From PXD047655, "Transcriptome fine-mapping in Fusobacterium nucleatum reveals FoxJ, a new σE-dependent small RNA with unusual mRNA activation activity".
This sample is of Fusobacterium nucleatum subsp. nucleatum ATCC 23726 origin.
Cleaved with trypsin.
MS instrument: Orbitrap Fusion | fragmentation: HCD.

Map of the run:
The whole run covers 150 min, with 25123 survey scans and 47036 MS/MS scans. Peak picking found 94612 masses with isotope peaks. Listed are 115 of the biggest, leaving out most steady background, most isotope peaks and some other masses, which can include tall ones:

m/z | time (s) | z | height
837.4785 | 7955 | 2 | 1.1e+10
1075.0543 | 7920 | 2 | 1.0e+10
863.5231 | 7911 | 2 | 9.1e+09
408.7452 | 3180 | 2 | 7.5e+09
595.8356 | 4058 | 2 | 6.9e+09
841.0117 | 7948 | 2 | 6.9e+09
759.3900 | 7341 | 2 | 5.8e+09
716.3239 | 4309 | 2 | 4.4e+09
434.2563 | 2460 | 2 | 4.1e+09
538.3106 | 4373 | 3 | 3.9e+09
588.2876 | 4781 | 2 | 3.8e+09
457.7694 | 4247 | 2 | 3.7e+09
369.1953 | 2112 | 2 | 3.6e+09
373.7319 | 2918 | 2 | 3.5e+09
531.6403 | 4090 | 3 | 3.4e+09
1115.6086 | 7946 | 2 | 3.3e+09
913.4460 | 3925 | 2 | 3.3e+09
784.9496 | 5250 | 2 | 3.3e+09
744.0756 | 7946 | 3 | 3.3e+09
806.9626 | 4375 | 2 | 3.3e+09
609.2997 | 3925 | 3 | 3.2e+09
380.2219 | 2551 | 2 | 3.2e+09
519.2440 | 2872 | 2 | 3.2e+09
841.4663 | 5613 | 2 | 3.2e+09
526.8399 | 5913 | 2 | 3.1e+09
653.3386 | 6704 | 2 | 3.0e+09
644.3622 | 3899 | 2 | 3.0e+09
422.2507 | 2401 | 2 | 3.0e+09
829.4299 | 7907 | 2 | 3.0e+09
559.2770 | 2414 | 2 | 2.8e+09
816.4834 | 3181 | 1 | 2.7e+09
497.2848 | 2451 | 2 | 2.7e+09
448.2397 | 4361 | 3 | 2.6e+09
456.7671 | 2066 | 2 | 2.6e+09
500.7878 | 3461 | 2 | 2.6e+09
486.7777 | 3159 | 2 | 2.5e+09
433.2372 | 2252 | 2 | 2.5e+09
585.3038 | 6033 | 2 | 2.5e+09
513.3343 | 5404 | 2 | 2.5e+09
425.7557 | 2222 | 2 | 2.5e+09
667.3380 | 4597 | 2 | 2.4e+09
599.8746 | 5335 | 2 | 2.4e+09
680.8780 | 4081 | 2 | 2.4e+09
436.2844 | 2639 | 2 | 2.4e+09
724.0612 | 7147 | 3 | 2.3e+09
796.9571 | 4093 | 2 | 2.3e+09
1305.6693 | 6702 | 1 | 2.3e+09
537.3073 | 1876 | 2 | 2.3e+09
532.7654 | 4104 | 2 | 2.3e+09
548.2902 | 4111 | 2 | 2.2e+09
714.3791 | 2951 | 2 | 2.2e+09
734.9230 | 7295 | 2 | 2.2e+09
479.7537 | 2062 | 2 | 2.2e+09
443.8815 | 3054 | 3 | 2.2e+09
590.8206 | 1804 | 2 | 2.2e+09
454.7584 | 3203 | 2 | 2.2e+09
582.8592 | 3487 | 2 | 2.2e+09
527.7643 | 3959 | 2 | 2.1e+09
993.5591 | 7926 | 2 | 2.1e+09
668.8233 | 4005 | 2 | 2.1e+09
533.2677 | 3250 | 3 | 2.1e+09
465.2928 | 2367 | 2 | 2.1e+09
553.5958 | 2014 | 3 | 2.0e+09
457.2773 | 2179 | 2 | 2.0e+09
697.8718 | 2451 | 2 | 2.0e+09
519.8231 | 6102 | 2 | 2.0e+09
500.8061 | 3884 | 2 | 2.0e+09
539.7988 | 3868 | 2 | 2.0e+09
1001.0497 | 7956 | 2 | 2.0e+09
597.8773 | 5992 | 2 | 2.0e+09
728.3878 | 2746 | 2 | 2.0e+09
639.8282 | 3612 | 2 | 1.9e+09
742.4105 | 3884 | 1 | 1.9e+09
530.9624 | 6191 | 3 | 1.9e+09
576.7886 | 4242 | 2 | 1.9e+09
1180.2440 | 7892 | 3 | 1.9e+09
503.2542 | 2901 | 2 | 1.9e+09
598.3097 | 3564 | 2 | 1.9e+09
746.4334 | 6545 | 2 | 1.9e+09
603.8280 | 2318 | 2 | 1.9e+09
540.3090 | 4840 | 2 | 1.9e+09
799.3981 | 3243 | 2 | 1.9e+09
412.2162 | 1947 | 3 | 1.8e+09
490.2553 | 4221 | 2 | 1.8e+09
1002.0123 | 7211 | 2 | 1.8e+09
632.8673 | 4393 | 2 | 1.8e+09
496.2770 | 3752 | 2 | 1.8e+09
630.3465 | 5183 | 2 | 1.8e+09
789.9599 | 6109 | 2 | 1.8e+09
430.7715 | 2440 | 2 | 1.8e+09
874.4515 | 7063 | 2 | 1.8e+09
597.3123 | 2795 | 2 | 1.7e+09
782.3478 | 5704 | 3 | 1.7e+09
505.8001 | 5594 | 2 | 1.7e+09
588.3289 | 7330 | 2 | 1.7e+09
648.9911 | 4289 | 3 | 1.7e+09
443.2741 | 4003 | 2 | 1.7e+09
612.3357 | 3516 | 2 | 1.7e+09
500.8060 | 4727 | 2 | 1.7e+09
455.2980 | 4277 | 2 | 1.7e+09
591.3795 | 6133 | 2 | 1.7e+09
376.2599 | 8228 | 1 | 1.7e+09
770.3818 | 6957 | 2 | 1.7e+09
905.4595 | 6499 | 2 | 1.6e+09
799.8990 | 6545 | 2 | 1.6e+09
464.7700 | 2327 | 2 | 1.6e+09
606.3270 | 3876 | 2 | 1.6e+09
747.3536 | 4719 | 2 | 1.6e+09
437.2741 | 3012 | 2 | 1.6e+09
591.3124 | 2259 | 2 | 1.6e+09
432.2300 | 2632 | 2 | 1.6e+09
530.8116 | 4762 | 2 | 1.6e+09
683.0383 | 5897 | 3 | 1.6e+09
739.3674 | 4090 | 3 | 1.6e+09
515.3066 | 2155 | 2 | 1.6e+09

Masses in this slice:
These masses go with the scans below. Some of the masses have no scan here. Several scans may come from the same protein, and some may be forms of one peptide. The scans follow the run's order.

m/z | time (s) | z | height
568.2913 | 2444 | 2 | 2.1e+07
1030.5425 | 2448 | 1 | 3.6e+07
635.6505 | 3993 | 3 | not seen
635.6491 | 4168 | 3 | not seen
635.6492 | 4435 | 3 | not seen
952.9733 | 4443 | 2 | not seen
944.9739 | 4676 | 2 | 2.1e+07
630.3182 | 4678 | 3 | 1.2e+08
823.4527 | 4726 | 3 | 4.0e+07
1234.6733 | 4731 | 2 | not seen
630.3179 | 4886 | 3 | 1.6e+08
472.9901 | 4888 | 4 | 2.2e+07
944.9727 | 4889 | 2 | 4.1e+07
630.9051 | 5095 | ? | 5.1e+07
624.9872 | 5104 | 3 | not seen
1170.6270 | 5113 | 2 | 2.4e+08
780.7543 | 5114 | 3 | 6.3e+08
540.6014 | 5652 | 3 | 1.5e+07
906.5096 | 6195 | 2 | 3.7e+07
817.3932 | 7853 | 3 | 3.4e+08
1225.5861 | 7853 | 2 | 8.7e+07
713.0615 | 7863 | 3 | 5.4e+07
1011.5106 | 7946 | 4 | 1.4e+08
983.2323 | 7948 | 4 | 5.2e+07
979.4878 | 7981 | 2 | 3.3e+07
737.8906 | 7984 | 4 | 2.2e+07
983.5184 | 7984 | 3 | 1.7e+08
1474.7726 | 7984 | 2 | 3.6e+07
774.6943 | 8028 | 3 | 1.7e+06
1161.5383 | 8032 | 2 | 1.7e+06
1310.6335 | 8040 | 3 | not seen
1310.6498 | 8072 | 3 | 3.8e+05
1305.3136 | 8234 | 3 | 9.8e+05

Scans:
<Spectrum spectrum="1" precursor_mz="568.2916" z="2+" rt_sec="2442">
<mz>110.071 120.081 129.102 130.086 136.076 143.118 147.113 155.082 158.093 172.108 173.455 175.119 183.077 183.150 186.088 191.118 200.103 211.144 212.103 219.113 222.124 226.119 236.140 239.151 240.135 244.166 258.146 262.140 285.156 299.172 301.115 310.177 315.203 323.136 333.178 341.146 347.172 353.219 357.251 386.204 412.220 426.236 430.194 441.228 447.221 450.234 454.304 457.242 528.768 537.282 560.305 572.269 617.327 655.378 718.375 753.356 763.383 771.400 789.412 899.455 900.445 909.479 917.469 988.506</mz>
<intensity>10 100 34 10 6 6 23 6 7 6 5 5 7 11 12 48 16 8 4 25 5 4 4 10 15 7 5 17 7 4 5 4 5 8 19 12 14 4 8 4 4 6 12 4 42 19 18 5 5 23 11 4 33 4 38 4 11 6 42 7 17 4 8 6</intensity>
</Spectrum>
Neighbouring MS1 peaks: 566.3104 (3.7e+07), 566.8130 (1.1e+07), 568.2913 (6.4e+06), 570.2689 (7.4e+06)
Ion assignments:
147.113	y1 +K
262.140	y2 +D
333.178	y3 +A
447.221	y4 +N
560.305	y5 +I
617.327	y6 +G
718.375	y7 +T
789.412	y8 +A
917.469	y9 +Q
988.506	y10 +A
219.113	b2 +FA
347.172	b3 +Q
129.102	y1-H2O
130.086	y1-NH3
430.194	y4-NH3
771.400	y8-H2O
386.204	y8-H2O++
899.455	y9-H2O
900.445	y9-NH3
450.234	y9-H2O++
191.118	a2
158.093	int NA-CO
172.108	int AQ-CO
186.088	int NA
200.103	int AQ
285.156	int GIN
299.172	int INA
301.115	int NAD
120.081	imm F
Proposed peptides:
1. FAQATGINADK - high

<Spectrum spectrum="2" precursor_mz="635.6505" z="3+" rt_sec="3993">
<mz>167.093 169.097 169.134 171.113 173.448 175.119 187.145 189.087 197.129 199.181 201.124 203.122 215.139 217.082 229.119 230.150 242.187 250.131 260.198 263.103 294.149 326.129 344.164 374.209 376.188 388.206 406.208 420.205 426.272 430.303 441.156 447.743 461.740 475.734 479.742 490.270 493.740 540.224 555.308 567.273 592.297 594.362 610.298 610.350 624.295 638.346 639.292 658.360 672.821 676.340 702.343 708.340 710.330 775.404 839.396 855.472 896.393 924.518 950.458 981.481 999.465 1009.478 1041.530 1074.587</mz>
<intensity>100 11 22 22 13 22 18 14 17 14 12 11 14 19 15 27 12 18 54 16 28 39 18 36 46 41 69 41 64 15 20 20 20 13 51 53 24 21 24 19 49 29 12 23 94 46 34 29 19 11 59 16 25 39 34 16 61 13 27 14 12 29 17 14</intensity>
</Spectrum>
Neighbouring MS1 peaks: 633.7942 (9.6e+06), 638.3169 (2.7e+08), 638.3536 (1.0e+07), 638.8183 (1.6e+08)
Ion assignments:
294.149	y2 +M[+15.9949]K
490.270	y4 +PV
658.360	y6 +PA
555.308	b5
702.343	b6 +M[+15.9949]
839.396	b7 +H
420.205	b7++
493.740	b8++ +F
567.273	b9++ +F
624.295	b10++ +N
672.821	b11++ +P
708.340	b12++ +A
230.150	y2-CH4SO
376.188	y3-NH3
426.272	y4-CH4SO
594.362	y6-CH4SO
855.472	y8-CH4SO
638.346	b6-CH4SO
775.404	b7-CH4SO
344.164	int PVM[+15.9949]
Proposed peptides:
1. RPMIGM[+15.9949]HFFNPAPVM[+15.9949]K - fairly high
2. RPM[+15.9949]IGMHFFNPAPVM[+15.9949]K - very low

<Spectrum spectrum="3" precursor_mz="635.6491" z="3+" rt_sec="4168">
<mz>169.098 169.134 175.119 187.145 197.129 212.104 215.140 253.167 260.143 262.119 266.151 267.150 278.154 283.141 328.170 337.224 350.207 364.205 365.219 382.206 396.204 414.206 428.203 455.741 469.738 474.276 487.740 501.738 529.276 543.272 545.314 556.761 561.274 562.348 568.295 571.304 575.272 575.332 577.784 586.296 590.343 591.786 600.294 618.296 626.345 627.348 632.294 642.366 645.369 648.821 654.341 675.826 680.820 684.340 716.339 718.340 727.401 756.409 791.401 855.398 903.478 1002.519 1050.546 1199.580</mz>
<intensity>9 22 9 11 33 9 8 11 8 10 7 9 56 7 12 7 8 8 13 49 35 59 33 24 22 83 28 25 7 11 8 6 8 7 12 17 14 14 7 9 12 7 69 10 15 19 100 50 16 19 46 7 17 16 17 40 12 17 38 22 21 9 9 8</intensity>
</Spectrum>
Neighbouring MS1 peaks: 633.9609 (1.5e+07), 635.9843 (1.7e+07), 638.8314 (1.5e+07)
Ion assignments:
278.154	y2 +MK
474.276	y4 +PV
545.314	y5 +A
642.366	y6 +P
756.409	y7 +N
903.478	y8 +F
1050.546	y9 +F
571.304	b5
718.340	b6 +M[+15.9949]
855.398	b7 +H
428.203	b7++
501.738	b8++ +F
575.272	b9++ +F
632.294	b10++ +N
680.820	b11++ +P
716.339	b12++ +A
260.143	y2-H2O
654.341	b6-CH4SO
791.401	b7-CH4SO
1199.580	b10-CH4SO
266.151	int PAP
283.141	int NPA
328.170	int PVM
365.219	int PAPV
Proposed peptides:
1. RPM[+15.9949]IGM[+15.9949]HFFNPAPVMK - high

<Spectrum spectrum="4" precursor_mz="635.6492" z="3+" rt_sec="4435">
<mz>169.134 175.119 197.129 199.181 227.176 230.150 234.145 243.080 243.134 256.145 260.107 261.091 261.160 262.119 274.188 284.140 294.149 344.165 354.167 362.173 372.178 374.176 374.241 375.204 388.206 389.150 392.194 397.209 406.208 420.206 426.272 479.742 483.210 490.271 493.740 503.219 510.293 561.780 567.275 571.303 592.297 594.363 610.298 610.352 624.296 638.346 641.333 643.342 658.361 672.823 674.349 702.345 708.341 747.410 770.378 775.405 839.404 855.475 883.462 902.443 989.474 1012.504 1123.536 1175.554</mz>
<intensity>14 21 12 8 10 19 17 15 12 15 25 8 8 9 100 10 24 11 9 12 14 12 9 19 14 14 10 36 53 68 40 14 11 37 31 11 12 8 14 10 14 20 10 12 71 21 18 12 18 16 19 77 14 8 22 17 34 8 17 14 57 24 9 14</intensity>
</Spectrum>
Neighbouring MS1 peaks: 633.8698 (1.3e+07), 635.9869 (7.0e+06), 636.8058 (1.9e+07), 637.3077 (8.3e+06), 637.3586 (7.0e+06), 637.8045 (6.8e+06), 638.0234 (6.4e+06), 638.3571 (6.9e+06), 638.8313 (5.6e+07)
Same precursor as scan 2, but 7 min later. A modification may sit on another residue here, which would move the fragments between the two sites. The peaks in common include that scan's b8++, b9++, b10++, b11++, b12++, y2, y4 and y6.
Ion assignments:
294.149	y2 +M[+15.9949]K
490.271	y4 +PV
658.361	y6 +PA
571.303	b5
702.345	b6 +M
839.404	b7 +H
420.206	b7++
493.740	b8++ +F
567.275	b9++ +F
624.296	b10++ +N
672.823	b11++ +P
708.341	b12++ +A
230.150	y2-CH4SO
426.272	y4-CH4SO
594.363	y6-CH4SO
641.333	y6-NH3
855.475	y8-CH4SO
902.443	y8-NH3
638.346	b6-CH4SO
775.405	b7-CH4SO
674.349	a6
344.165	int PVM[+15.9949]
Proposed peptides:
1. RPM[+15.9949]IGMHFFNPAPVM[+15.9949]K - fairly high

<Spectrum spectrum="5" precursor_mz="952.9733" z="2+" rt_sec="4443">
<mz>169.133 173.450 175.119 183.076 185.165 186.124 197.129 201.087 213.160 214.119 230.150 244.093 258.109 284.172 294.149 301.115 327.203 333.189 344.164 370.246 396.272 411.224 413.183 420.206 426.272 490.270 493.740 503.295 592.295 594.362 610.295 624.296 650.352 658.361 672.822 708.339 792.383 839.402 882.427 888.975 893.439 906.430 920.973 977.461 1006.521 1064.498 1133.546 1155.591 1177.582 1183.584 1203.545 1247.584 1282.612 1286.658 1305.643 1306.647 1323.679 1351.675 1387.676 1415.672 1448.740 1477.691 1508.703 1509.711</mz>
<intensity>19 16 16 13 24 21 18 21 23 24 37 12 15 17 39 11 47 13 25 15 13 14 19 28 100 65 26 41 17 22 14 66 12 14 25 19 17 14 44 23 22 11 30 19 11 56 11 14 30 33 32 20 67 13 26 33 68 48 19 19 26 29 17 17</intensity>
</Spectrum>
Same neutral mass as scan 2, in a different charge state, but 7 min later. The peaks in common include that scan's b7, b8++, b10++, b11++, b12++, y2, y4 and y6.
Ion assignments:
294.149	y2 +M[+15.9949]K
490.270	y4 +PV
658.361	y6 +PA
839.402	b7
493.740	b8++ +F
1133.546	b9 +F
1247.584	b10 +N
624.296	b10++
672.822	b11++ +P
1415.672	b12 +A
708.339	b12++
230.150	y2-CH4SO
426.272	y4-CH4SO
594.362	y6-CH4SO
1183.584	b10-CH4SO
1351.675	b12-CH4SO
1387.676	a12
920.973	p-CH4SO++
Proposed peptides:
1. RPMIGM[+15.9949]HFFNPAPVM[+15.9949]K - medium
2. RPM[+15.9949]IGMHFFNPAPVM[+15.9949]K - very low

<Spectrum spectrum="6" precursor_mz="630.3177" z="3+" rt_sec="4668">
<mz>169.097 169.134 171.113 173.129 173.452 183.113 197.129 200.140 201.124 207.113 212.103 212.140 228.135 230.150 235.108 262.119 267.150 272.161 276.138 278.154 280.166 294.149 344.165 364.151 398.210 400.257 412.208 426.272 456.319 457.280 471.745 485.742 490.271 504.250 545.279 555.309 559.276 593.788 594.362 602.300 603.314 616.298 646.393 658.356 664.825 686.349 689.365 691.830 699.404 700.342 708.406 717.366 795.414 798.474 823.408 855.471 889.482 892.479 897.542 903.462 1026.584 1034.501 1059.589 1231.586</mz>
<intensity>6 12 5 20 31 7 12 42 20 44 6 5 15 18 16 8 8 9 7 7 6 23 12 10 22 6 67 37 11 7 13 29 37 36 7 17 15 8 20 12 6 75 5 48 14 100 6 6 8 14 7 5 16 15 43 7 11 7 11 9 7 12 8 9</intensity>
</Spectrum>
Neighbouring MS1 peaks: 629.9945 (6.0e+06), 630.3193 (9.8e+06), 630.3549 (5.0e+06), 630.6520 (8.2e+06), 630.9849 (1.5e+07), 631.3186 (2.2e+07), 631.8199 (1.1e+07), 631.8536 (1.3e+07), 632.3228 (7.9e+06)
Against scan 4, the neutral mass is about 15.99 Da lighter. Shared peaks include that scan's y2, y4 and y6. Shifted by that mass, divided by the ion's charge: scan 4's b5 to 555.309, b6 to 686.349, b7 to 823.408, b7++ to 412.208, b8++ to 485.742.
Ion assignments:
294.149	y2 +M[+15.9949]K
490.271	y4 +PV
658.356	y6 +PA
602.300	y10++
555.309	b5
278.154	b5++
686.349	b6 +M
823.408	b7 +H
412.208	b7++
485.742	b8++ +F
559.276	b9++ +F
1231.586	b10 +N
616.298	b10++
664.825	b11++ +P
700.342	b12++ +A
230.150	y2-CH4SO
276.138	y2-H2O
426.272	y4-CH4SO
594.362	y6-CH4SO
708.406	y7-CH4SO
855.471	y8-CH4SO
593.788	y10-NH3++
691.830	b12-NH3++
795.414	a7
169.097	int PA
169.134	int PV-CO
171.113	int IG
197.129	int PV
212.103	int NP
262.119	int FN
344.165	int PVM[+15.9949]
Proposed peptides:
1. RPMIGMHFFNPAPVM[+15.9949]K - high

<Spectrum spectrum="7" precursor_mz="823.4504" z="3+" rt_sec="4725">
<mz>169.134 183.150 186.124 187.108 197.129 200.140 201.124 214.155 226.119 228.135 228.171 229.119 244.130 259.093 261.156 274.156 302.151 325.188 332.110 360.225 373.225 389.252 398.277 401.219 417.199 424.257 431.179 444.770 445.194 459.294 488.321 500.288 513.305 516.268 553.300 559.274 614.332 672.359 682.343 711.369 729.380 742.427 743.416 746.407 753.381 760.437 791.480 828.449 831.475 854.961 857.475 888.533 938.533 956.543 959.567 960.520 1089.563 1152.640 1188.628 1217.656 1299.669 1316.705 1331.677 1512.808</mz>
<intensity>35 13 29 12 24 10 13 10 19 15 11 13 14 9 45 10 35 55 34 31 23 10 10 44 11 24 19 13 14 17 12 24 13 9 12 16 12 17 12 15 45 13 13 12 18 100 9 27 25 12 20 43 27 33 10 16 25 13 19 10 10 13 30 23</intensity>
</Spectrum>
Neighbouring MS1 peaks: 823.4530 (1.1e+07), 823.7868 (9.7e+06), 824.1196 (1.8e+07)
Ion assignments:
261.156	y2 +NK
360.225	y3 +V
459.294	y4 +V
760.437	y7 +PGF
831.475	y8 +A
960.520	y9 +E
1089.563	y10 +E
1188.628	y11 +V
1512.808	y14 +PVQ
228.171	b2 +KV
559.274	b5 +SED
672.359	b6 +I
729.380	b7 +G
857.475	b8 +K
956.543	b9 +V
854.961	b16++
244.130	y2-NH3
743.416	y7-NH3
1299.669	y12-NH3
711.369	b7-H2O
938.533	b9-H2O
746.407	b14-NH3++
169.134	int VP-CO
186.124	int GK
187.108	int VS
197.129	int VP
200.140	int VQ-CO
201.124	int DI-CO
226.119	int APG
228.135	int VQ
229.119	int DI
259.093	int EE
302.151	int PGF
325.188	int PVQ
332.110	int SED
398.277	int IGKV
401.219	int PGFV
424.257	int VPVQ
431.179	int VSED
445.194	int SEDI
500.288	int PGFVV
553.300	int PVQVE
614.332	int PGFVVN
682.343	int PVQVEE
Proposed peptides:
1. KVSEDIGKVPVQVEEAPGFVVNK - high

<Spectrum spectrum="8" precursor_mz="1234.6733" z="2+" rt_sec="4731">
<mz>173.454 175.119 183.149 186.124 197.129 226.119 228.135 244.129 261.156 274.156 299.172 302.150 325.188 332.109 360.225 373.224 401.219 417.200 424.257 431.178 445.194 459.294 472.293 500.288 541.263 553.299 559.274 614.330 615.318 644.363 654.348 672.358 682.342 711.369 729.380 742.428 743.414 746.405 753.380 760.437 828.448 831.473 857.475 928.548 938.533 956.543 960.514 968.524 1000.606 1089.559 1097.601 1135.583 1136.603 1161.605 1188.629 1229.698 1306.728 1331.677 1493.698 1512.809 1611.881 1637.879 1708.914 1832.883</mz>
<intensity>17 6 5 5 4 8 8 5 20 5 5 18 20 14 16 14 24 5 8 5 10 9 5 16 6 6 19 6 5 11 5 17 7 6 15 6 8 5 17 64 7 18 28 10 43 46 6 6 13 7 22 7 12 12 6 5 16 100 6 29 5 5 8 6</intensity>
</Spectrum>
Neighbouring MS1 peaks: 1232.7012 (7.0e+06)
The same neutral mass as scan 7, at another charge and at about the same time. The peaks in common include that scan's y3, y4, y7, y8, y9, y10, y11 and y14.
Ion assignments:
261.156	y2 +NK
360.225	y3 +V
459.294	y4 +V
760.437	y7 +PGF
831.473	y8 +A
960.514	y9 +E
1089.559	y10 +E
1188.629	y11 +V
1512.809	y14 +PVQ
1611.881	y15 +V
559.274	b5
672.358	b6 +I
729.380	b7 +G
857.475	b8 +K
956.543	b9 +V
1637.879	b15
1708.914	b16 +A
244.129	y2-NH3
743.414	y7-NH3
541.263	b5-H2O
654.348	b6-H2O
711.369	b7-H2O
938.533	b9-H2O
746.405	b14-NH3++
644.363	a6
928.548	a9
186.124	int GK
197.129	int VP
226.119	int APG
228.135	int VQ
302.150	int PGF
325.188	int PVQ
332.109	int SED
401.219	int PGFV
424.257	int VPVQ
431.178	int VSED
445.194	int SEDI
500.288	int PGFVV
553.299	int PVQVE
614.330	int PGFVVN
682.342	int PVQVEE
Proposed peptides:
1. KVSEDIGKVPVQVEEAPGFVVNK - high

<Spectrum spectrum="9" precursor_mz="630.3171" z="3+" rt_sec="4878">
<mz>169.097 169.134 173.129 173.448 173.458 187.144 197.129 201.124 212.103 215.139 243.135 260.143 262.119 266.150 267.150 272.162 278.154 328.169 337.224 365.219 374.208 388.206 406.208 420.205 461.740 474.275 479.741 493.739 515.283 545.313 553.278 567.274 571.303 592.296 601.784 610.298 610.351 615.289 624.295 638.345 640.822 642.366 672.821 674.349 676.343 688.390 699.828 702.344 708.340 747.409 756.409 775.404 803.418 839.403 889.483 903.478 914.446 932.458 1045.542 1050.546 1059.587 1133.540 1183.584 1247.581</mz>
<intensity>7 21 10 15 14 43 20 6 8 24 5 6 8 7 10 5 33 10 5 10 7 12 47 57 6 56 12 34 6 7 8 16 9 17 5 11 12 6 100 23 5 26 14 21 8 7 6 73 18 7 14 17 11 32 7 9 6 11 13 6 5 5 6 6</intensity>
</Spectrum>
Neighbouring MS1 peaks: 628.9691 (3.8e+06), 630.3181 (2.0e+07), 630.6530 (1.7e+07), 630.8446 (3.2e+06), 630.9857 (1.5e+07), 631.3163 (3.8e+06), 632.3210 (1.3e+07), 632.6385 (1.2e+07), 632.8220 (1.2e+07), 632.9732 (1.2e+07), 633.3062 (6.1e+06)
Relative to scan 3, the neutral mass is about 16.00 Da lighter. The peaks in common include scan 3's b5, y2, y4, y5, y6, y7, y8 and y9. Moved by the same mass, divided by the ion's charge: that scan's b6 to 702.344, b7 to 839.403, b7++ to 420.205, b8++ to 493.739, b9++ to 567.274.
Ion assignments:
278.154	y2 +MK
474.275	y4 +PV
545.313	y5 +A
642.366	y6 +P
756.409	y7 +N
903.478	y8 +F
1050.546	y9 +F
571.303	b5
702.344	b6 +M
839.403	b7 +H
420.205	b7++
493.739	b8++ +F
1133.540	b9 +F
567.274	b9++
1247.581	b10 +N
624.295	b10++
672.821	b11++ +P
708.340	b12++ +A
260.143	y2-H2O
638.345	b6-CH4SO
775.404	b7-CH4SO
1183.584	b10-CH4SO
615.289	b10-H2O++
699.828	b12-NH3++
674.349	a6
169.097	int PA
169.134	int PV-CO
197.129	int PV
212.103	int NP
262.119	int FN
266.150	int PAP
328.169	int PVM
365.219	int PAPV
Proposed peptides:
1. RPM[+15.9949]IGMHFFNPAPVMK - fairly high

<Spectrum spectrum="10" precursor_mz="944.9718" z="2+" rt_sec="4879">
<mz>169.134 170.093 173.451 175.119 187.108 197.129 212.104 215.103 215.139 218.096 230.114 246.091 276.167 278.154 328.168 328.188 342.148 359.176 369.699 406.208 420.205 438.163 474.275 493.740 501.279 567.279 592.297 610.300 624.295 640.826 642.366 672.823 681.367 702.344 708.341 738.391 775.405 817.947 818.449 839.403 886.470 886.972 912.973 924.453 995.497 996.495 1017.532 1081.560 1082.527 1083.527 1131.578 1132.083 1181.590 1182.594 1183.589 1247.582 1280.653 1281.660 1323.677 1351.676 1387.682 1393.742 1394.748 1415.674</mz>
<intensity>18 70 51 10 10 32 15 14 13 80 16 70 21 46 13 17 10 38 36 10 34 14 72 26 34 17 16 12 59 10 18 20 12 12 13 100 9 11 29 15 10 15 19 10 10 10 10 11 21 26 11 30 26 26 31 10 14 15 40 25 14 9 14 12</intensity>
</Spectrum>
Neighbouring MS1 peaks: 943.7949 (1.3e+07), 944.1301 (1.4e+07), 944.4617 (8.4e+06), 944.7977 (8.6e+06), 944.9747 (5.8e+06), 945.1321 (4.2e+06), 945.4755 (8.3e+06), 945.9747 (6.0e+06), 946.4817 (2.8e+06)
The same neutral mass as scan 9, at another charge and at about the same time. A modification may sit on another residue here, which would move the fragments between the two sites. The peaks in common include that scan's b9++, b10, b10++, b11++, b12++, y2, y4 and y6.
Ion assignments:
278.154	y2 +MK
474.275	y4 +PV
642.366	y6 +PA
702.344	b6
839.403	b7 +H
493.740	b8++ +F
567.279	b9++ +F
1247.582	b10 +N
624.295	b10++
672.823	b11++ +P
1415.674	b12 +A
708.341	b12++
775.405	b7-CH4SO
1183.589	b10-CH4SO
1351.676	b12-CH4SO
1387.682	a12
912.973	p-CH4SO++
328.168	int PVM
Proposed peptides:
1. RPMIGM[+15.9949]HFFNPAPVMK - medium
2. RPM[+15.9949]IGMHFFNPAPVMK - very low

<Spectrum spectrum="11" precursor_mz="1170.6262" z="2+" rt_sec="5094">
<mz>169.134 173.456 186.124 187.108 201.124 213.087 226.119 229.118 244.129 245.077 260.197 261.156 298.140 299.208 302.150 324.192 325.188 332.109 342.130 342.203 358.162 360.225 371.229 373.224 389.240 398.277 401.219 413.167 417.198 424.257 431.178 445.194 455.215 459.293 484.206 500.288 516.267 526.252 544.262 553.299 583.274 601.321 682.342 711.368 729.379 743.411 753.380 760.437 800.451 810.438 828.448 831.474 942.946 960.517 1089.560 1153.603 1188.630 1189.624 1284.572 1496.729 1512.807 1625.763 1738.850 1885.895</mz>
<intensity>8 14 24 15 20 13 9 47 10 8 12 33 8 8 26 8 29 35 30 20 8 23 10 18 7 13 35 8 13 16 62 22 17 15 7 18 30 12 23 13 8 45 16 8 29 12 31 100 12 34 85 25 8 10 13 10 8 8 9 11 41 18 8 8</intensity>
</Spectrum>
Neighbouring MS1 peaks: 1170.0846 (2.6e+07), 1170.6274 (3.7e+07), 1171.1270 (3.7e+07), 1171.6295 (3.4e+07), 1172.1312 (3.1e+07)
Relative to scan 7, this peptide measures about 128.09 Da lighter. Shared peaks include scan 7's y3, y4, y7, y8, y9, y10, y11 and y14. Moved by the same mass: that scan's b5 to 431.178 (b4 here), b6 to 544.262 (b5 here), b8 to 729.379 (b7 here), b9 to 828.448 (b8 here).
Ion assignments:
261.156	y2 +NK
360.225	y3 +V
459.293	y4 +V
760.437	y7 +PGF
831.474	y8 +A
960.517	y9 +E
1089.560	y10 +E
1188.630	y11 +V
1512.807	y14 +PVQ
187.108	b2 +VS
431.178	b4 +ED
544.262	b5 +I
729.379	b7 +GK
828.448	b8 +V
244.129	y2-NH3
743.411	y7-NH3
298.140	b3-H2O
413.167	b4-H2O
526.252	b5-H2O
583.274	b6-H2O
711.368	b7-H2O
810.438	b8-H2O
516.267	a5
800.451	a8
186.124	int GK
226.119	int APG
245.077	int ED
299.208	int IGK
302.150	int PGF
325.188	int PVQ
332.109	int SED
358.162	int EDI
398.277	int IGKV
401.219	int PGFV
424.257	int VPVQ
445.194	int SEDI
500.288	int PGFVV
553.299	int PVQVE
682.342	int PVQVEE
1189.624	y11 iso1
Proposed peptides:
1. VSEDIGKVPVQVEEAPGFVVNK - high
Likely also present: EVILPEDNRVDTDEIPDELK/2 at m/z 1170.09, with b2 229.118, y2 260.197, b3 342.203, y3 389.240, y5 601.321, b13 1496.729, b14 1625.763, b15 1738.850

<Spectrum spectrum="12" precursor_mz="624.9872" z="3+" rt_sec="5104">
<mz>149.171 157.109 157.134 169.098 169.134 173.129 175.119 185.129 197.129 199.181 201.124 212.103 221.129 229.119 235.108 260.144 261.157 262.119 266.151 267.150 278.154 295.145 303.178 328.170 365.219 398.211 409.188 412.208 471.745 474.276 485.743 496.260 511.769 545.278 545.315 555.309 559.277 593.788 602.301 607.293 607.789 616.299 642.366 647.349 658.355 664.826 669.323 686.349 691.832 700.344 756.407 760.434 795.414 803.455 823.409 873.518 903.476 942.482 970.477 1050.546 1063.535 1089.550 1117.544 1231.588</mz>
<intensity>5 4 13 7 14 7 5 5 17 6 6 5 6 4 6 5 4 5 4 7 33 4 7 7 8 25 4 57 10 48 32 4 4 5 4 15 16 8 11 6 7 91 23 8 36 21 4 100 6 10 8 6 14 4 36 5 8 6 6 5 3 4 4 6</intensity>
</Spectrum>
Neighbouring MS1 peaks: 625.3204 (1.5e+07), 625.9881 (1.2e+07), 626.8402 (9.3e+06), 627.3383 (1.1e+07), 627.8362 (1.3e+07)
Compared with scan 9, this peptide measures about 15.99 Da lighter. Shared peaks include scan 9's y2, y4, y5, y6, y7, y8 and y9. Shifted by that mass, divided by the ion's charge: scan 9's b5 to 555.309, b6 to 686.349, b7 to 823.409, b7++ to 412.208, b8++ to 485.743.
Ion assignments:
278.154	y2 +MK
474.276	y4 +PV
545.315	y5 +A
642.366	y6 +P
756.407	y7 +N
903.476	y8 +F
1050.546	y9 +F
555.309	b5
686.349	b6 +M
823.409	b7 +H
412.208	b7++
970.477	b8 +F
485.743	b8++
1117.544	b9 +F
559.277	b9++
1231.588	b10 +N
616.299	b10++
664.826	b11++ +P
700.344	b12++ +A
260.144	y2-H2O
669.323	b6-NH3
607.293	b10-H2O++
607.789	b10-NH3++
691.832	b12-NH3++
658.355	a6
795.414	a7
942.482	a8
1089.550	a9
169.098	int PA
169.134	int PV-CO
197.129	int PV
212.103	int NP
262.119	int FN
266.151	int PAP
267.150	int FF-CO
295.145	int FF
328.170	int PVM
365.219	int PAPV
409.188	int FFN
496.260	int PAPVM
Proposed peptides:
1. RPMIGMHFFNPAPVMK - high

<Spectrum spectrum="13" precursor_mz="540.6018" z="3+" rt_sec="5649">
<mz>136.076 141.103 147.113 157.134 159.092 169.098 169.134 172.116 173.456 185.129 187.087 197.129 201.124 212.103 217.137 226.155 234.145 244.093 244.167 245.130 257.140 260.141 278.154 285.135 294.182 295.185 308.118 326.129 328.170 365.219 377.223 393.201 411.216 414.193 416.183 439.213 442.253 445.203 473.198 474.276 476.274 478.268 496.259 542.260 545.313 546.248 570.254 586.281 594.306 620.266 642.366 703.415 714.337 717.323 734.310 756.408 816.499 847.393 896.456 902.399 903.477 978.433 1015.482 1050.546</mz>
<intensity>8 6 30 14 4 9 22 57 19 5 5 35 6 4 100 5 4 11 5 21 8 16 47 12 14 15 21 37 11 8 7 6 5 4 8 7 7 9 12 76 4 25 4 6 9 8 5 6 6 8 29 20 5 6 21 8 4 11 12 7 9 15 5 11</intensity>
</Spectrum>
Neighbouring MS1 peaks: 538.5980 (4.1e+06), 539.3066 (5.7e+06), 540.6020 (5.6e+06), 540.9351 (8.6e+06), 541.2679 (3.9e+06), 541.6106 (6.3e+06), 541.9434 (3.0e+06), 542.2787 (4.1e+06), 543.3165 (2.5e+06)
Compared with scan 12, this peptide measures about 253.16 Da lighter. Shared peaks include that scan's y2, y4, y5, y6, y7, y8 and y9. Moved by the same mass: scan 12's b7 to 570.254 (b5 here), b8 to 717.323 (b6 here), b10 to 978.433 (b8 here).
Ion assignments:
147.113	y1 +K
278.154	y2 +M
377.223	y3 +V
474.276	y4 +P
545.313	y5 +A
642.366	y6 +P
756.408	y7 +N
903.477	y8 +F
1050.546	y9 +F
594.306	y10++ +H
245.130	b2 +MI
570.254	b5 +GMH
717.323	b6 +F
978.433	b8 +FN
260.141	y2-H2O
217.137	a2
542.260	a5
326.129	int GMH
328.170	int PVM
365.219	int PAPV
439.213	int IGMH
473.198	int GMHF
496.259	int PAPVM
546.248	int HFFN
Proposed peptides:
1. MIGMHFFNPAPVMK - high

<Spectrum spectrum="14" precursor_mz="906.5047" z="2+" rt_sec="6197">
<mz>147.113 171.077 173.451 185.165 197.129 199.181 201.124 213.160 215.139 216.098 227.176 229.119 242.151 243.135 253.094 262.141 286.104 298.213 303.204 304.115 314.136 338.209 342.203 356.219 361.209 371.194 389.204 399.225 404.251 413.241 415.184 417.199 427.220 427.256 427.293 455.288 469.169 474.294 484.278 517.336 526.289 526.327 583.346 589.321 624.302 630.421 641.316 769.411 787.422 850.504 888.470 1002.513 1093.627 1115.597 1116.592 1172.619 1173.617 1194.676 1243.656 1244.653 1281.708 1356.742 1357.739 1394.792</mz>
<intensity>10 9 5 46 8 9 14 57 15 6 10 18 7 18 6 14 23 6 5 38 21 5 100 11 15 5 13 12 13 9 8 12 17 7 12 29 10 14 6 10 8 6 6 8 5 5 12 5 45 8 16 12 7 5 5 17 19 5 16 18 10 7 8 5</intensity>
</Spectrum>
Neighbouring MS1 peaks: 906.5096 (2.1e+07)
Ion assignments:
147.113	y1 +K
262.141	y2 +D
361.209	y3 +V
474.294	y4 +I
589.321	y5 +D
787.422	y7 +PT
888.470	y8 +T
1002.513	y9 +N
1115.597	y10 +L
1172.619	y11 +G
1243.656	y12 +A
1356.742	y13 +I
213.160	b2 +LV
342.203	b3 +E
455.288	b4 +I
769.411	y7-H2O
185.165	a2
427.293	a4
199.181	int II-CO
201.124	int VE-CO
215.139	int EI-CO
216.098	int NT
227.176	int II
229.119	int VE
242.151	int IAG
243.135	int EI
298.213	int IIA
314.136	int PTD
338.209	int EII-H2O
356.219	int EII
415.184	int TPTD
427.220	int PTDI
427.256	int EIIA
526.289	int PTDIV
641.316	int PTDIVD
1116.592	y10 iso1
1173.617	y11 iso1
1244.653	y12 iso1
1357.739	y13 iso1
Proposed peptides:
1. LVEIIAGLNTPTDIVDK with an M+1 precursor - medium

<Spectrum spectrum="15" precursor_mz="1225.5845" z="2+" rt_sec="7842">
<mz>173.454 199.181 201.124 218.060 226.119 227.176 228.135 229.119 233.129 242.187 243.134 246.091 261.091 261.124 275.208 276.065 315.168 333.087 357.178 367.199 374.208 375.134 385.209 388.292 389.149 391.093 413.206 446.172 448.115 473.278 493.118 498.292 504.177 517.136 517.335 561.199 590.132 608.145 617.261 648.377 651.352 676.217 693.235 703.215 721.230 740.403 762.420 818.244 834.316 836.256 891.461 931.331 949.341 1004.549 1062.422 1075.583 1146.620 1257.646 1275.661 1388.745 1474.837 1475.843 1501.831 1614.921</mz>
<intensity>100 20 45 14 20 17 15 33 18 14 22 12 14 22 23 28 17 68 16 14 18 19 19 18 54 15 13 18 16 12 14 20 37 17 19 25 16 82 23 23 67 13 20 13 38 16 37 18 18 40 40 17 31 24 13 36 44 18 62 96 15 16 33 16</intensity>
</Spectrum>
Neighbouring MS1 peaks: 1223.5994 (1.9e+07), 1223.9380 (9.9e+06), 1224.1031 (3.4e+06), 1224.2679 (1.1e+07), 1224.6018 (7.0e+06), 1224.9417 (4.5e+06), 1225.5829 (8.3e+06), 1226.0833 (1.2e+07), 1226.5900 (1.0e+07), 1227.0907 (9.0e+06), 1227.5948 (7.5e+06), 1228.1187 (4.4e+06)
Ion assignments:
275.208	y2 +KK
388.292	y3 +I
517.335	y4 +E
648.377	y5 +M
762.420	y6 +N
891.461	y7 +E
1004.549	y8 +I
1075.583	y9 +A
1146.620	y10 +A
1275.661	y11 +E
1388.745	y12 +I
1501.831	y13 +I
1614.921	y14 +L
229.119	b2 +DI
389.149	b3 +C[+57.0215]
446.172	b4 +G
561.199	b5 +D
721.230	b6 +C[+57.0215]
836.256	b7 +D
949.341	b8 +L
1062.422	b9 +I
1257.646	y11-H2O
703.215	b6-H2O
818.244	b7-H2O
931.331	b8-H2O
201.124	a2
693.235	a6
199.181	int LI-CO
218.060	int C[+57.0215]G
227.176	int LI
242.187	int IK
243.134	int IE
246.091	int NM
261.091	int ME
276.065	int DC[+57.0215]
333.087	int C[+57.0215]GD
357.178	int IEN
375.134	int ENM
385.209	int IEAA
391.093	int DC[+57.0215]D
448.115	int GDC[+57.0215]D
493.118	int C[+57.0215]GDC[+57.0215]
504.177	int DC[+57.0215]DL
Proposed peptides:
1. DIC[+57.0215]GDC[+57.0215]DLIIEAAIENMEIKK - high

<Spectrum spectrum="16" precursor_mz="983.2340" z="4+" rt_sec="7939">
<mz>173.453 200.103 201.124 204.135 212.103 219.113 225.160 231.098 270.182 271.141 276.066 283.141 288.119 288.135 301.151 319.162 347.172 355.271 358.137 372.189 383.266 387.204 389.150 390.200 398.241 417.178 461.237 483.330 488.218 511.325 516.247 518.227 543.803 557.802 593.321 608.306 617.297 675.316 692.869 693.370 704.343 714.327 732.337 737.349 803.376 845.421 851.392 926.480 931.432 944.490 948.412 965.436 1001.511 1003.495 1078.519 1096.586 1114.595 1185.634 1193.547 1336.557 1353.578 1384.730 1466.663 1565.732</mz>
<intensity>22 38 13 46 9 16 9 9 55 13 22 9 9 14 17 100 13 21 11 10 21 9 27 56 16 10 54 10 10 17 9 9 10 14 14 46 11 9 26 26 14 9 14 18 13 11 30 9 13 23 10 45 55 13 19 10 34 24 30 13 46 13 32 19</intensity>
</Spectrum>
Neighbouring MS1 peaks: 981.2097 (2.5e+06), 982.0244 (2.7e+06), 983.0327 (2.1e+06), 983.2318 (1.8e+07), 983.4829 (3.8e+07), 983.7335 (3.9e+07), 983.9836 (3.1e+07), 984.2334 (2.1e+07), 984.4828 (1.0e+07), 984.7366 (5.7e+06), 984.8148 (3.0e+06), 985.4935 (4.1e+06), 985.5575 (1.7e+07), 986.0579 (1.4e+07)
Ion assignments:
204.135	y2 +GK
319.162	y3 +N[+0.9840]
390.200	y4 +A
461.237	y5 +A
608.306	y6 +F
737.349	y7 +E
851.392	y8 +N
965.436	y9 +N
1078.519	y10 +I
1193.547	y11 +D
1353.578	y12 +C[+57.0215]
1466.663	y13 +L
1565.732	y14 +V
270.182	b3 +VGI
383.266	b4 +I
511.325	b6 +GA
944.490	b11
1001.511	b12 +G
1114.595	b13 +I
1185.634	b14 +A
1384.730	b16 +QA
301.151	y3-H2O
372.189	y4-H2O
948.412	y9-NH3
1336.557	y12-NH3
926.480	b11-H2O
1096.586	b13-H2O
355.271	a4
483.330	a6
200.103	int AQ
201.124	int TV
219.113	int AF
231.098	int TE
271.141	int AQA
276.066	int C[+57.0215]D
288.119	int TEG
347.172	int QAF
358.137	int NNE
389.150	int LC[+57.0215]D
488.218	int VLC[+57.0215]D
Proposed peptides:
1. VGIIGAGTM[+15.9949]GAGIAQAFAQTEGFTVVLC[+57.0215]DINNEFAAN[+0.9840]GK - high

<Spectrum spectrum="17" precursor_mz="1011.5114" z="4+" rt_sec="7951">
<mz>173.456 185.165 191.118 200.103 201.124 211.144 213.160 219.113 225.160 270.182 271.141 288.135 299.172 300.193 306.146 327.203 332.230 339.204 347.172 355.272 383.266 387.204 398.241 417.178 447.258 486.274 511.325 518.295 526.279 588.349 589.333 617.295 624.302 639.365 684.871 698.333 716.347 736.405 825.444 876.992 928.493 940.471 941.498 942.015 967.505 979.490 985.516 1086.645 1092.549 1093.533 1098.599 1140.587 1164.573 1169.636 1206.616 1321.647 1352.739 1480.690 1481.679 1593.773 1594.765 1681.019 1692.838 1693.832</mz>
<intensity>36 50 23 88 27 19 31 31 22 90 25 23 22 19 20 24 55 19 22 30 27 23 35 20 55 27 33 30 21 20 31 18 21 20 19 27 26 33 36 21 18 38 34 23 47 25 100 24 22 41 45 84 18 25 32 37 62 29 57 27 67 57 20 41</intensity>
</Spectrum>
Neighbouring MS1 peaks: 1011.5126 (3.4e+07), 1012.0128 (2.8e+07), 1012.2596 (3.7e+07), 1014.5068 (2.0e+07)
Ion assignments:
332.230	y3 +GKK
447.258	y4 +N[+0.9840]
518.295	y5 +A
589.333	y6 +A
736.405	y7 +F
979.490	y9 +NE
1093.533	y10 +N
1206.616	y11 +I
1321.647	y12 +D
1481.679	y13 +C[+57.0215]
1594.765	y14 +L
1693.832	y15 +V
1164.573	y21++
270.182	b3 +VGI
383.266	b4 +I
511.325	b6 +GA
928.493	b11
985.516	b12 +G
1098.599	b13 +I
1169.636	b14 +A
967.505	b12-H2O
355.272	a4
185.165	int VL-CO
191.118	int AF-CO
200.103	int AQ
201.124	int TV
213.160	int VL
219.113	int AF
271.141	int AQA
288.135	int GFT-H2O
299.172	int IGAG
300.193	int TVV
306.146	int GFT
347.172	int QAF
Proposed peptides:
1. VGIIGAGTMGAGIAQAFAQTEGFTVVLC[+57.0215]DINNEFAAN[+0.9840]GKK with an M+1 precursor - fairly high

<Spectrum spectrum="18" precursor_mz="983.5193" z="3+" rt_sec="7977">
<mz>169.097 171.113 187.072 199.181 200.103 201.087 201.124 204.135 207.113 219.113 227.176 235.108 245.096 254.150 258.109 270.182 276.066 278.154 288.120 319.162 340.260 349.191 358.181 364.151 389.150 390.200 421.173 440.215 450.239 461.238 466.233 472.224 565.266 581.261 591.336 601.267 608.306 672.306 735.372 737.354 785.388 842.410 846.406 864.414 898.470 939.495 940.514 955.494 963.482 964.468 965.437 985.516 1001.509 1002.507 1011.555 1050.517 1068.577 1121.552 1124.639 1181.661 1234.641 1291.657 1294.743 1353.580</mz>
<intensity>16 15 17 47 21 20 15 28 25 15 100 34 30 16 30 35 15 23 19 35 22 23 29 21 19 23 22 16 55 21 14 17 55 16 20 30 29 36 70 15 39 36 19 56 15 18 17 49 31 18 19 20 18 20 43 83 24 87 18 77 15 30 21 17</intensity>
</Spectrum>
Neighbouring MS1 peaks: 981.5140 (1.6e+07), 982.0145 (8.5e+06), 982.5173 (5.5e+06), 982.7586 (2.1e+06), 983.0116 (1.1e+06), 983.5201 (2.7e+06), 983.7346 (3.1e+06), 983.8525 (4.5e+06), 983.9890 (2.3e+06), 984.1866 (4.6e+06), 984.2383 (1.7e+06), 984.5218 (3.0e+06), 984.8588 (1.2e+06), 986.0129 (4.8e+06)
Ion assignments:
278.154	y2 +MK
349.191	y3 +A
450.239	y4 +T
565.266	y5 +D
735.372	y7 +GI
864.414	y8 +E
963.482	y9 +V
1050.517	y10 +S
1121.552	y11 +A
1234.641	y12 +I
1291.657	y13 +G
227.176	b2 +IL
340.260	b3 +I
940.514	b8
1011.555	b9 +A
1124.639	b10 +I
1181.661	b11 +G
1294.743	b12 +I
846.406	y8-H2O
199.181	a2
171.113	int IG
187.072	int EG
201.087	int EA
207.113	int YA-CO
235.108	int YA
245.096	int PM[+15.9949]
258.109	int AEG
288.120	int DTA
358.181	int IPM[+15.9949]
364.151	int YAE
421.173	int YAEG
472.224	int PM[+15.9949]IN
601.267	int PM[+15.9949]INE
672.306	int PM[+15.9949]INEA
Proposed peptides:
1. ILIPM[+15.9949]INEAIGIYAEGIASVEGIDTAMK - high

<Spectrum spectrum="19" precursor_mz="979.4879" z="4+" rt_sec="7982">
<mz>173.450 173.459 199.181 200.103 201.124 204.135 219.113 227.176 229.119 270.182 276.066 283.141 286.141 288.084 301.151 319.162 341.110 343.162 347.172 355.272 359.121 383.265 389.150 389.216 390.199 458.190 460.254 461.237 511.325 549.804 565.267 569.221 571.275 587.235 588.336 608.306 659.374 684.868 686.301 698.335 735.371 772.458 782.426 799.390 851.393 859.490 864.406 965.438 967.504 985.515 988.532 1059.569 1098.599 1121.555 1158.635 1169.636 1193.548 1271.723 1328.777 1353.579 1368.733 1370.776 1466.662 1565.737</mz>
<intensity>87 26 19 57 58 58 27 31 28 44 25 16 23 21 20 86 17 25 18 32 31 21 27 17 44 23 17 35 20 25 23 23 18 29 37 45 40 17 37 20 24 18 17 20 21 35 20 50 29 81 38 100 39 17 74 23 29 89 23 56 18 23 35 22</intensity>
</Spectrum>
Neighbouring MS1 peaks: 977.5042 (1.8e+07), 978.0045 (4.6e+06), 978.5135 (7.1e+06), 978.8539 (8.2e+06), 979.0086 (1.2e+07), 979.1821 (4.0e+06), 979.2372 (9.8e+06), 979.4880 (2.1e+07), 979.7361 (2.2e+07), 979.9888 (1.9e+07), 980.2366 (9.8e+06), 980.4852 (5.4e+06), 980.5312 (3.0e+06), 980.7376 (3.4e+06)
Ion assignments:
204.135	y2 +GK
319.162	y3 +N[+0.9840]
390.199	y4 +A
461.237	y5 +A
608.306	y6 +F
851.393	y8 +NE
965.438	y9 +N
1193.548	y11 +DI
1353.579	y12 +C[+57.0215]
1466.662	y13 +L
1565.737	y14 +V
270.182	b3 +VGI
383.265	b4 +I
511.325	b6 +GA
985.515	b12
1098.599	b13 +I
1169.636	b14 +A
1368.733	b16 +QA
301.151	y3-H2O
782.426	b9-H2O
967.504	b12-H2O
355.272	a4
343.162	int DIN
347.172	int QAF
389.150	int LC[+57.0215]D
Proposed peptides:
1. VGIIGAGTMGAGIAQAFAQTEGFTVVLC[+57.0215]DINNEFAAN[+0.9840]GK with an M+1 precursor - fairly high

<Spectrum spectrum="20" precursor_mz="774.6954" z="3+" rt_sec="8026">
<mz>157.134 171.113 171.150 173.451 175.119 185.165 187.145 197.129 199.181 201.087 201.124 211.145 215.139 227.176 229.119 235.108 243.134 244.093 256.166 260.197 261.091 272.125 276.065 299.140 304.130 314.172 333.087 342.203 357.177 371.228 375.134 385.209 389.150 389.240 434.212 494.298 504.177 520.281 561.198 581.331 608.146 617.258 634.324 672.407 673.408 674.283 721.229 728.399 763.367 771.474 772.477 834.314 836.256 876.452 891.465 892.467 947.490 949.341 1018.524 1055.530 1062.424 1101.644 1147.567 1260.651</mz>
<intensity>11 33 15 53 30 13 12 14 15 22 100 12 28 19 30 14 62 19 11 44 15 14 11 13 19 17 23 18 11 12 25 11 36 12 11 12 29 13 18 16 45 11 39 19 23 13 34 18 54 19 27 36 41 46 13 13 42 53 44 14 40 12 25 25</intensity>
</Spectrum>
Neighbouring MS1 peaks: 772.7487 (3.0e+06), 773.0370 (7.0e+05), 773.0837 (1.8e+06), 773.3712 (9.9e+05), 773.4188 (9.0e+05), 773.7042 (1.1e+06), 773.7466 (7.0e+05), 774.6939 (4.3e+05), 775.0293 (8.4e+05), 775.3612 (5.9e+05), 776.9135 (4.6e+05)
Against scan 15, this peptide measures about 128.09 Da lighter. Recurring here: that scan's b2, b3, b5, b6, b7, b8 and b9. Shifted by that mass: that scan's y3 to 260.197 (y2 here), y4 to 389.240 (y3 here), y5 to 520.281 (y4 here), y6 to 634.324 (y5 here), y7 to 763.367 (y6 here).
Ion assignments:
260.197	y2 +IK
389.240	y3 +E
520.281	y4 +M
634.324	y5 +N
763.367	y6 +E
876.452	y7 +I
947.490	y8 +A
1018.524	y9 +A
1147.567	y10 +E
1260.651	y11 +I
229.119	b2 +DI
389.150	b3 +C[+57.0215]
561.198	b5 +GD
721.229	b6 +C[+57.0215]
836.256	b7 +D
949.341	b8 +L
1062.424	b9 +I
371.228	y3-H2O
201.124	a2
199.181	int LI-CO
201.087	int EA
215.139	int IE-CO
227.176	int LI
243.134	int IE
244.093	int EN
256.166	int AAI
261.091	int ME
272.125	int EAA
276.065	int DC[+57.0215]
314.172	int IEA
333.087	int C[+57.0215]GD
342.203	int DLI
357.177	int IEN
375.134	int ENM
385.209	int IEAA
504.177	int DC[+57.0215]DL
Proposed peptides:
1. DIC[+57.0215]GDC[+57.0215]DLIIEAAIENMEIK - high

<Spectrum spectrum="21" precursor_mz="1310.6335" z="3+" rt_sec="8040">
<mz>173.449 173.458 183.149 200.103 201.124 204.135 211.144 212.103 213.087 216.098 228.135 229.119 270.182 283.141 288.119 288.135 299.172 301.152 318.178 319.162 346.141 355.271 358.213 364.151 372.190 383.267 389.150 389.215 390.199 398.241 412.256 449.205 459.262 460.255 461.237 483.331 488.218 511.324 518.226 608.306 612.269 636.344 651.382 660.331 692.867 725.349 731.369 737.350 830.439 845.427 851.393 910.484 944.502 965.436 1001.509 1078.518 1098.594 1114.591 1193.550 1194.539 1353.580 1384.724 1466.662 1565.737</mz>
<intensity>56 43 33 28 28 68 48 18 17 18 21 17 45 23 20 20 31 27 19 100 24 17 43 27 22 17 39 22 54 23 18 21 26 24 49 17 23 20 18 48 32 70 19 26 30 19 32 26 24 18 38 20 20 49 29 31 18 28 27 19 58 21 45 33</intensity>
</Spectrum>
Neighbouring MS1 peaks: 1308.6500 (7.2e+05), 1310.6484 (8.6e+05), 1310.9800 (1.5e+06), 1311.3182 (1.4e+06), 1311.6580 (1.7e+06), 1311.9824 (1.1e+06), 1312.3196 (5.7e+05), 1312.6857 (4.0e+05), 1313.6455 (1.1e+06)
The same neutral mass as scan 16, in a different charge state, but 2 min later. Recurring here: scan 16's y7, y8, y9, y10, y11, y12, y13 and y14.
Ion assignments:
204.135	y2 +GK
319.162	y3 +N[+0.9840]
390.199	y4 +A
461.237	y5 +A
608.306	y6 +F
737.350	y7 +E
851.393	y8 +N
965.436	y9 +N
1078.518	y10 +I
1193.550	y11 +D
1353.580	y12 +C[+57.0215]
1466.662	y13 +L
1565.737	y14 +V
270.182	b3 +VGI
383.267	b4 +I
511.324	b6 +GA
1001.509	b12
1114.591	b13 +I
1384.724	b16 +AQA
301.152	y3-H2O
372.190	y4-H2O
651.382	b8-H2O
355.271	a4
483.331	a6
200.103	int AQ
201.124	int TV
228.135	int IN
229.119	int DI
288.119	int TEG
299.172	int IGAG
389.150	int LC[+57.0215]D
488.218	int VLC[+57.0215]D
Proposed peptides:
1. VGIIGAGTM[+15.9949]GAGIAQAFAQTEGFTVVLC[+57.0215]DINNEFAAN[+0.9840]GK - fairly high

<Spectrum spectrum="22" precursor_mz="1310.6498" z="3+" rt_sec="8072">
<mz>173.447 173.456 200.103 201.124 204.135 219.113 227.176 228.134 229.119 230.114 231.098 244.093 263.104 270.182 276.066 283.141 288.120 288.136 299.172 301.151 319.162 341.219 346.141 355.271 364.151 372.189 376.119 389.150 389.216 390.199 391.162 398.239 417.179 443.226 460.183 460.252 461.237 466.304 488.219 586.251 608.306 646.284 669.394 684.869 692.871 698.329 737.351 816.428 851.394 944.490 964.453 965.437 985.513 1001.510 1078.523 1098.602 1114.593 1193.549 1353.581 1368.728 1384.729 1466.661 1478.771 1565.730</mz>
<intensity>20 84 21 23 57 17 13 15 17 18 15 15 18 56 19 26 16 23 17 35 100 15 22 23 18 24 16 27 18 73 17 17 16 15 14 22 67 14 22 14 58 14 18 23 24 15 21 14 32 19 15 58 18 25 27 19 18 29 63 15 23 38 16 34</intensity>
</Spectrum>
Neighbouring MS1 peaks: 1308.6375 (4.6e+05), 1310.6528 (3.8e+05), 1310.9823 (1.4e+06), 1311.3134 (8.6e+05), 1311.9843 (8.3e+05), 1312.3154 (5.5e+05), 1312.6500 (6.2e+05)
The same neutral mass as scan 16, in a different charge state, but 2 min later. Shared peaks include scan 16's y7, y8, y9, y10, y11, y12, y13 and y14.
Ion assignments:
204.135	y2 +GK
319.162	y3 +N[+0.9840]
390.199	y4 +A
461.237	y5 +A
608.306	y6 +F
737.351	y7 +E
851.394	y8 +N
965.437	y9 +N
1078.523	y10 +I
1193.549	y11 +D
1353.581	y12 +C[+57.0215]
1466.661	y13 +L
1565.730	y14 +V
270.182	b3 +VGI
669.394	b8
816.428	b9 +M[+15.9949]
944.490	b11 +GA
1001.510	b12 +G
1114.593	b13 +I
1384.729	b16 +AQA
301.151	y3-H2O
372.189	y4-H2O
200.103	int AQ
201.124	int TV
219.113	int AF
227.176	int II
228.134	int IN
229.119	int DI
230.114	int QT
231.098	int TE
244.093	int NE
276.066	int C[+57.0215]D
288.120	int TEG
299.172	int IGAG
341.219	int GIIG
389.150	int LC[+57.0215]D
391.162	int NEF
488.219	int VLC[+57.0215]D
Proposed peptides:
1. VGIIGAGTM[+15.9949]GAGIAQAFAQTEGFTVVLC[+57.0215]DINNEFAAN[+0.9840]GK - fairly high

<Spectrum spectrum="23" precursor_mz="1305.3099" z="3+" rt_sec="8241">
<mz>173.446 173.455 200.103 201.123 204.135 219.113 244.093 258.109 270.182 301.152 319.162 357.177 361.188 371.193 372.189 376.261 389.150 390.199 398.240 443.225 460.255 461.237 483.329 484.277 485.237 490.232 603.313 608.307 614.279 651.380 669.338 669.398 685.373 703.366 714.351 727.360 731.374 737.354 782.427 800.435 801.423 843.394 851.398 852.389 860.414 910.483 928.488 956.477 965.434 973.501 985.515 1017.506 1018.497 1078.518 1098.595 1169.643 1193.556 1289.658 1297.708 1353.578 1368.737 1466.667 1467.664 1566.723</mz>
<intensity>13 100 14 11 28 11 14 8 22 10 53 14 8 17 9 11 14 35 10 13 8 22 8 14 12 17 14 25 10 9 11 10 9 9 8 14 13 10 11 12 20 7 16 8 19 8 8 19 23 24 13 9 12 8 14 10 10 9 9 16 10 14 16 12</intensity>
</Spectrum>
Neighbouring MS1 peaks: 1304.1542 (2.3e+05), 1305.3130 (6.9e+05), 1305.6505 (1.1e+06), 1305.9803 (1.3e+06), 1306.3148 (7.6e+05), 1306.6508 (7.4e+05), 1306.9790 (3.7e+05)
Relative to scan 21, the neutral mass is about 15.97 Da lighter. Recurring here: scan 21's y6, y7, y8, y9, y10, y11, y12 and y13. Moved by the same mass: that scan's b13 to 1098.595, b16 to 1368.737.
Ion assignments:
204.135	y2 +GK
319.162	y3 +N[+0.9840]
390.199	y4 +A
461.237	y5 +A
608.307	y6 +F
737.354	y7 +E
851.398	y8 +N
965.434	y9 +N
1078.518	y10 +I
1193.556	y11 +D
1353.578	y12 +C[+57.0215]
1466.667	y13 +L
270.182	b3 +VGI
669.398	b8
800.435	b9 +M
928.488	b11 +GA
985.515	b12 +G
1098.595	b13 +I
1169.643	b14 +A
1297.708	b15 +Q
1368.737	b16 +A
301.152	y3-H2O
372.189	y4-H2O
651.380	b8-H2O
782.427	b9-H2O
910.483	b11-H2O
200.103	int AQ
201.123	int TV
219.113	int AF
244.093	int NE
258.109	int AAN[+0.9840]
389.150	int LC[+57.0215]D
1467.664	y13 iso1
Proposed peptides:
1. VGIIGAGTMGAGIAQAFAQTEGFTVVLC[+57.0215]DINNEFAAN[+0.9840]GK - high

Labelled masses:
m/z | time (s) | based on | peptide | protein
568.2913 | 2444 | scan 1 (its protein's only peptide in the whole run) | FAQATGINADK | Branched-chain amino acid ABC transporter, permease protein (D5RDK2) (rests on one peptide)
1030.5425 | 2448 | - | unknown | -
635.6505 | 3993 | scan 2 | RPMIGM[+15.9949]HFFNPAPVM[+15.9949]K (site uncertain) | hbd
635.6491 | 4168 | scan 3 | RPM[+15.9949]IGM[+15.9949]HFFNPAPVMK | hbd
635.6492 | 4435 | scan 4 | RPM[+15.9949]IGMHFFNPAPVM[+15.9949]K | hbd
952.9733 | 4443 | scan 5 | RPMIGM[+15.9949]HFFNPAPVM[+15.9949]K (site uncertain) | hbd
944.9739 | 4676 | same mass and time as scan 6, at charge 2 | RPMIGMHFFNPAPVM[+15.9949]K | hbd
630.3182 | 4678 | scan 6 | RPMIGMHFFNPAPVM[+15.9949]K | hbd
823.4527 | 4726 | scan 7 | KVSEDIGKVPVQVEEAPGFVVNK | hbd
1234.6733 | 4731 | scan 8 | KVSEDIGKVPVQVEEAPGFVVNK | hbd
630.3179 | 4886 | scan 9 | RPM[+15.9949]IGMHFFNPAPVMK | hbd
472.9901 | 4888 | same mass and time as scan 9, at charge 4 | RPM[+15.9949]IGMHFFNPAPVMK | hbd
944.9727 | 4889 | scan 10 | RPMIGM[+15.9949]HFFNPAPVMK (site uncertain) | hbd
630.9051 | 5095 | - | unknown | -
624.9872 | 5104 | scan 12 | RPMIGMHFFNPAPVMK | hbd
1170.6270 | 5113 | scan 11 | VSEDIGKVPVQVEEAPGFVVNK | hbd
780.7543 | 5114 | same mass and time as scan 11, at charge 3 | VSEDIGKVPVQVEEAPGFVVNK | hbd
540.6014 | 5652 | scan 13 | MIGMHFFNPAPVMK | hbd
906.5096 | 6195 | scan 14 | LVEIIAGLNTPTDIVDK with an M+1 precursor (uncertain) | hbd, if the peptide is right
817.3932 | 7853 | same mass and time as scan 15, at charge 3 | DIC[+57.0215]GDC[+57.0215]DLIIEAAIENMEIKK | hbd
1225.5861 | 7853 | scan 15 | DIC[+57.0215]GDC[+57.0215]DLIIEAAIENMEIKK | hbd
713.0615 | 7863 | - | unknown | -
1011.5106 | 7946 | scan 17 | VGIIGAGTMGAGIAQAFAQTEGFTVVLC[+57.0215]DINNEFAAN[+0.9840]GKK with an M+1 precursor | hbd
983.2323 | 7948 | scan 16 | VGIIGAGTM[+15.9949]GAGIAQAFAQTEGFTVVLC[+57.0215]DINNEFAAN[+0.9840]GK | hbd
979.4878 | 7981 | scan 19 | VGIIGAGTMGAGIAQAFAQTEGFTVVLC[+57.0215]DINNEFAAN[+0.9840]GK with an M+1 precursor | hbd
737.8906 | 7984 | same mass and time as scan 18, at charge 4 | ILIPM[+15.9949]INEAIGIYAEGIASVEGIDTAMK | hbd
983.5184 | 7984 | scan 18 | ILIPM[+15.9949]INEAIGIYAEGIASVEGIDTAMK | hbd
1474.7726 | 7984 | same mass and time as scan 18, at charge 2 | ILIPM[+15.9949]INEAIGIYAEGIASVEGIDTAMK | hbd
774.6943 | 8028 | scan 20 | DIC[+57.0215]GDC[+57.0215]DLIIEAAIENMEIK | hbd
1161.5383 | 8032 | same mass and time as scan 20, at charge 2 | DIC[+57.0215]GDC[+57.0215]DLIIEAAIENMEIK | hbd
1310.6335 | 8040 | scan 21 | VGIIGAGTM[+15.9949]GAGIAQAFAQTEGFTVVLC[+57.0215]DINNEFAAN[+0.9840]GK | hbd
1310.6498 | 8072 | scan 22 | VGIIGAGTM[+15.9949]GAGIAQAFAQTEGFTVVLC[+57.0215]DINNEFAAN[+0.9840]GK | hbd
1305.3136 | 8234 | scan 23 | VGIIGAGTMGAGIAQAFAQTEGFTVVLC[+57.0215]DINNEFAAN[+0.9840]GK | hbd

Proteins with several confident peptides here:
- Scans 2, 3, 4, 5, 6, 7, 8, 9, 10, 11, 12, 13, 15, 16, 17, 18, 19, 20, 21, 22 and 23: 9 peptides of 3-hydroxyacyl-CoA dehydrogenase, NAD binding domain protein (hbd, D5RAC0). These scans cover residues 3-42, 75-95, 129-144 and 164-214 of its 279 residues. Scan 14 may belong here too.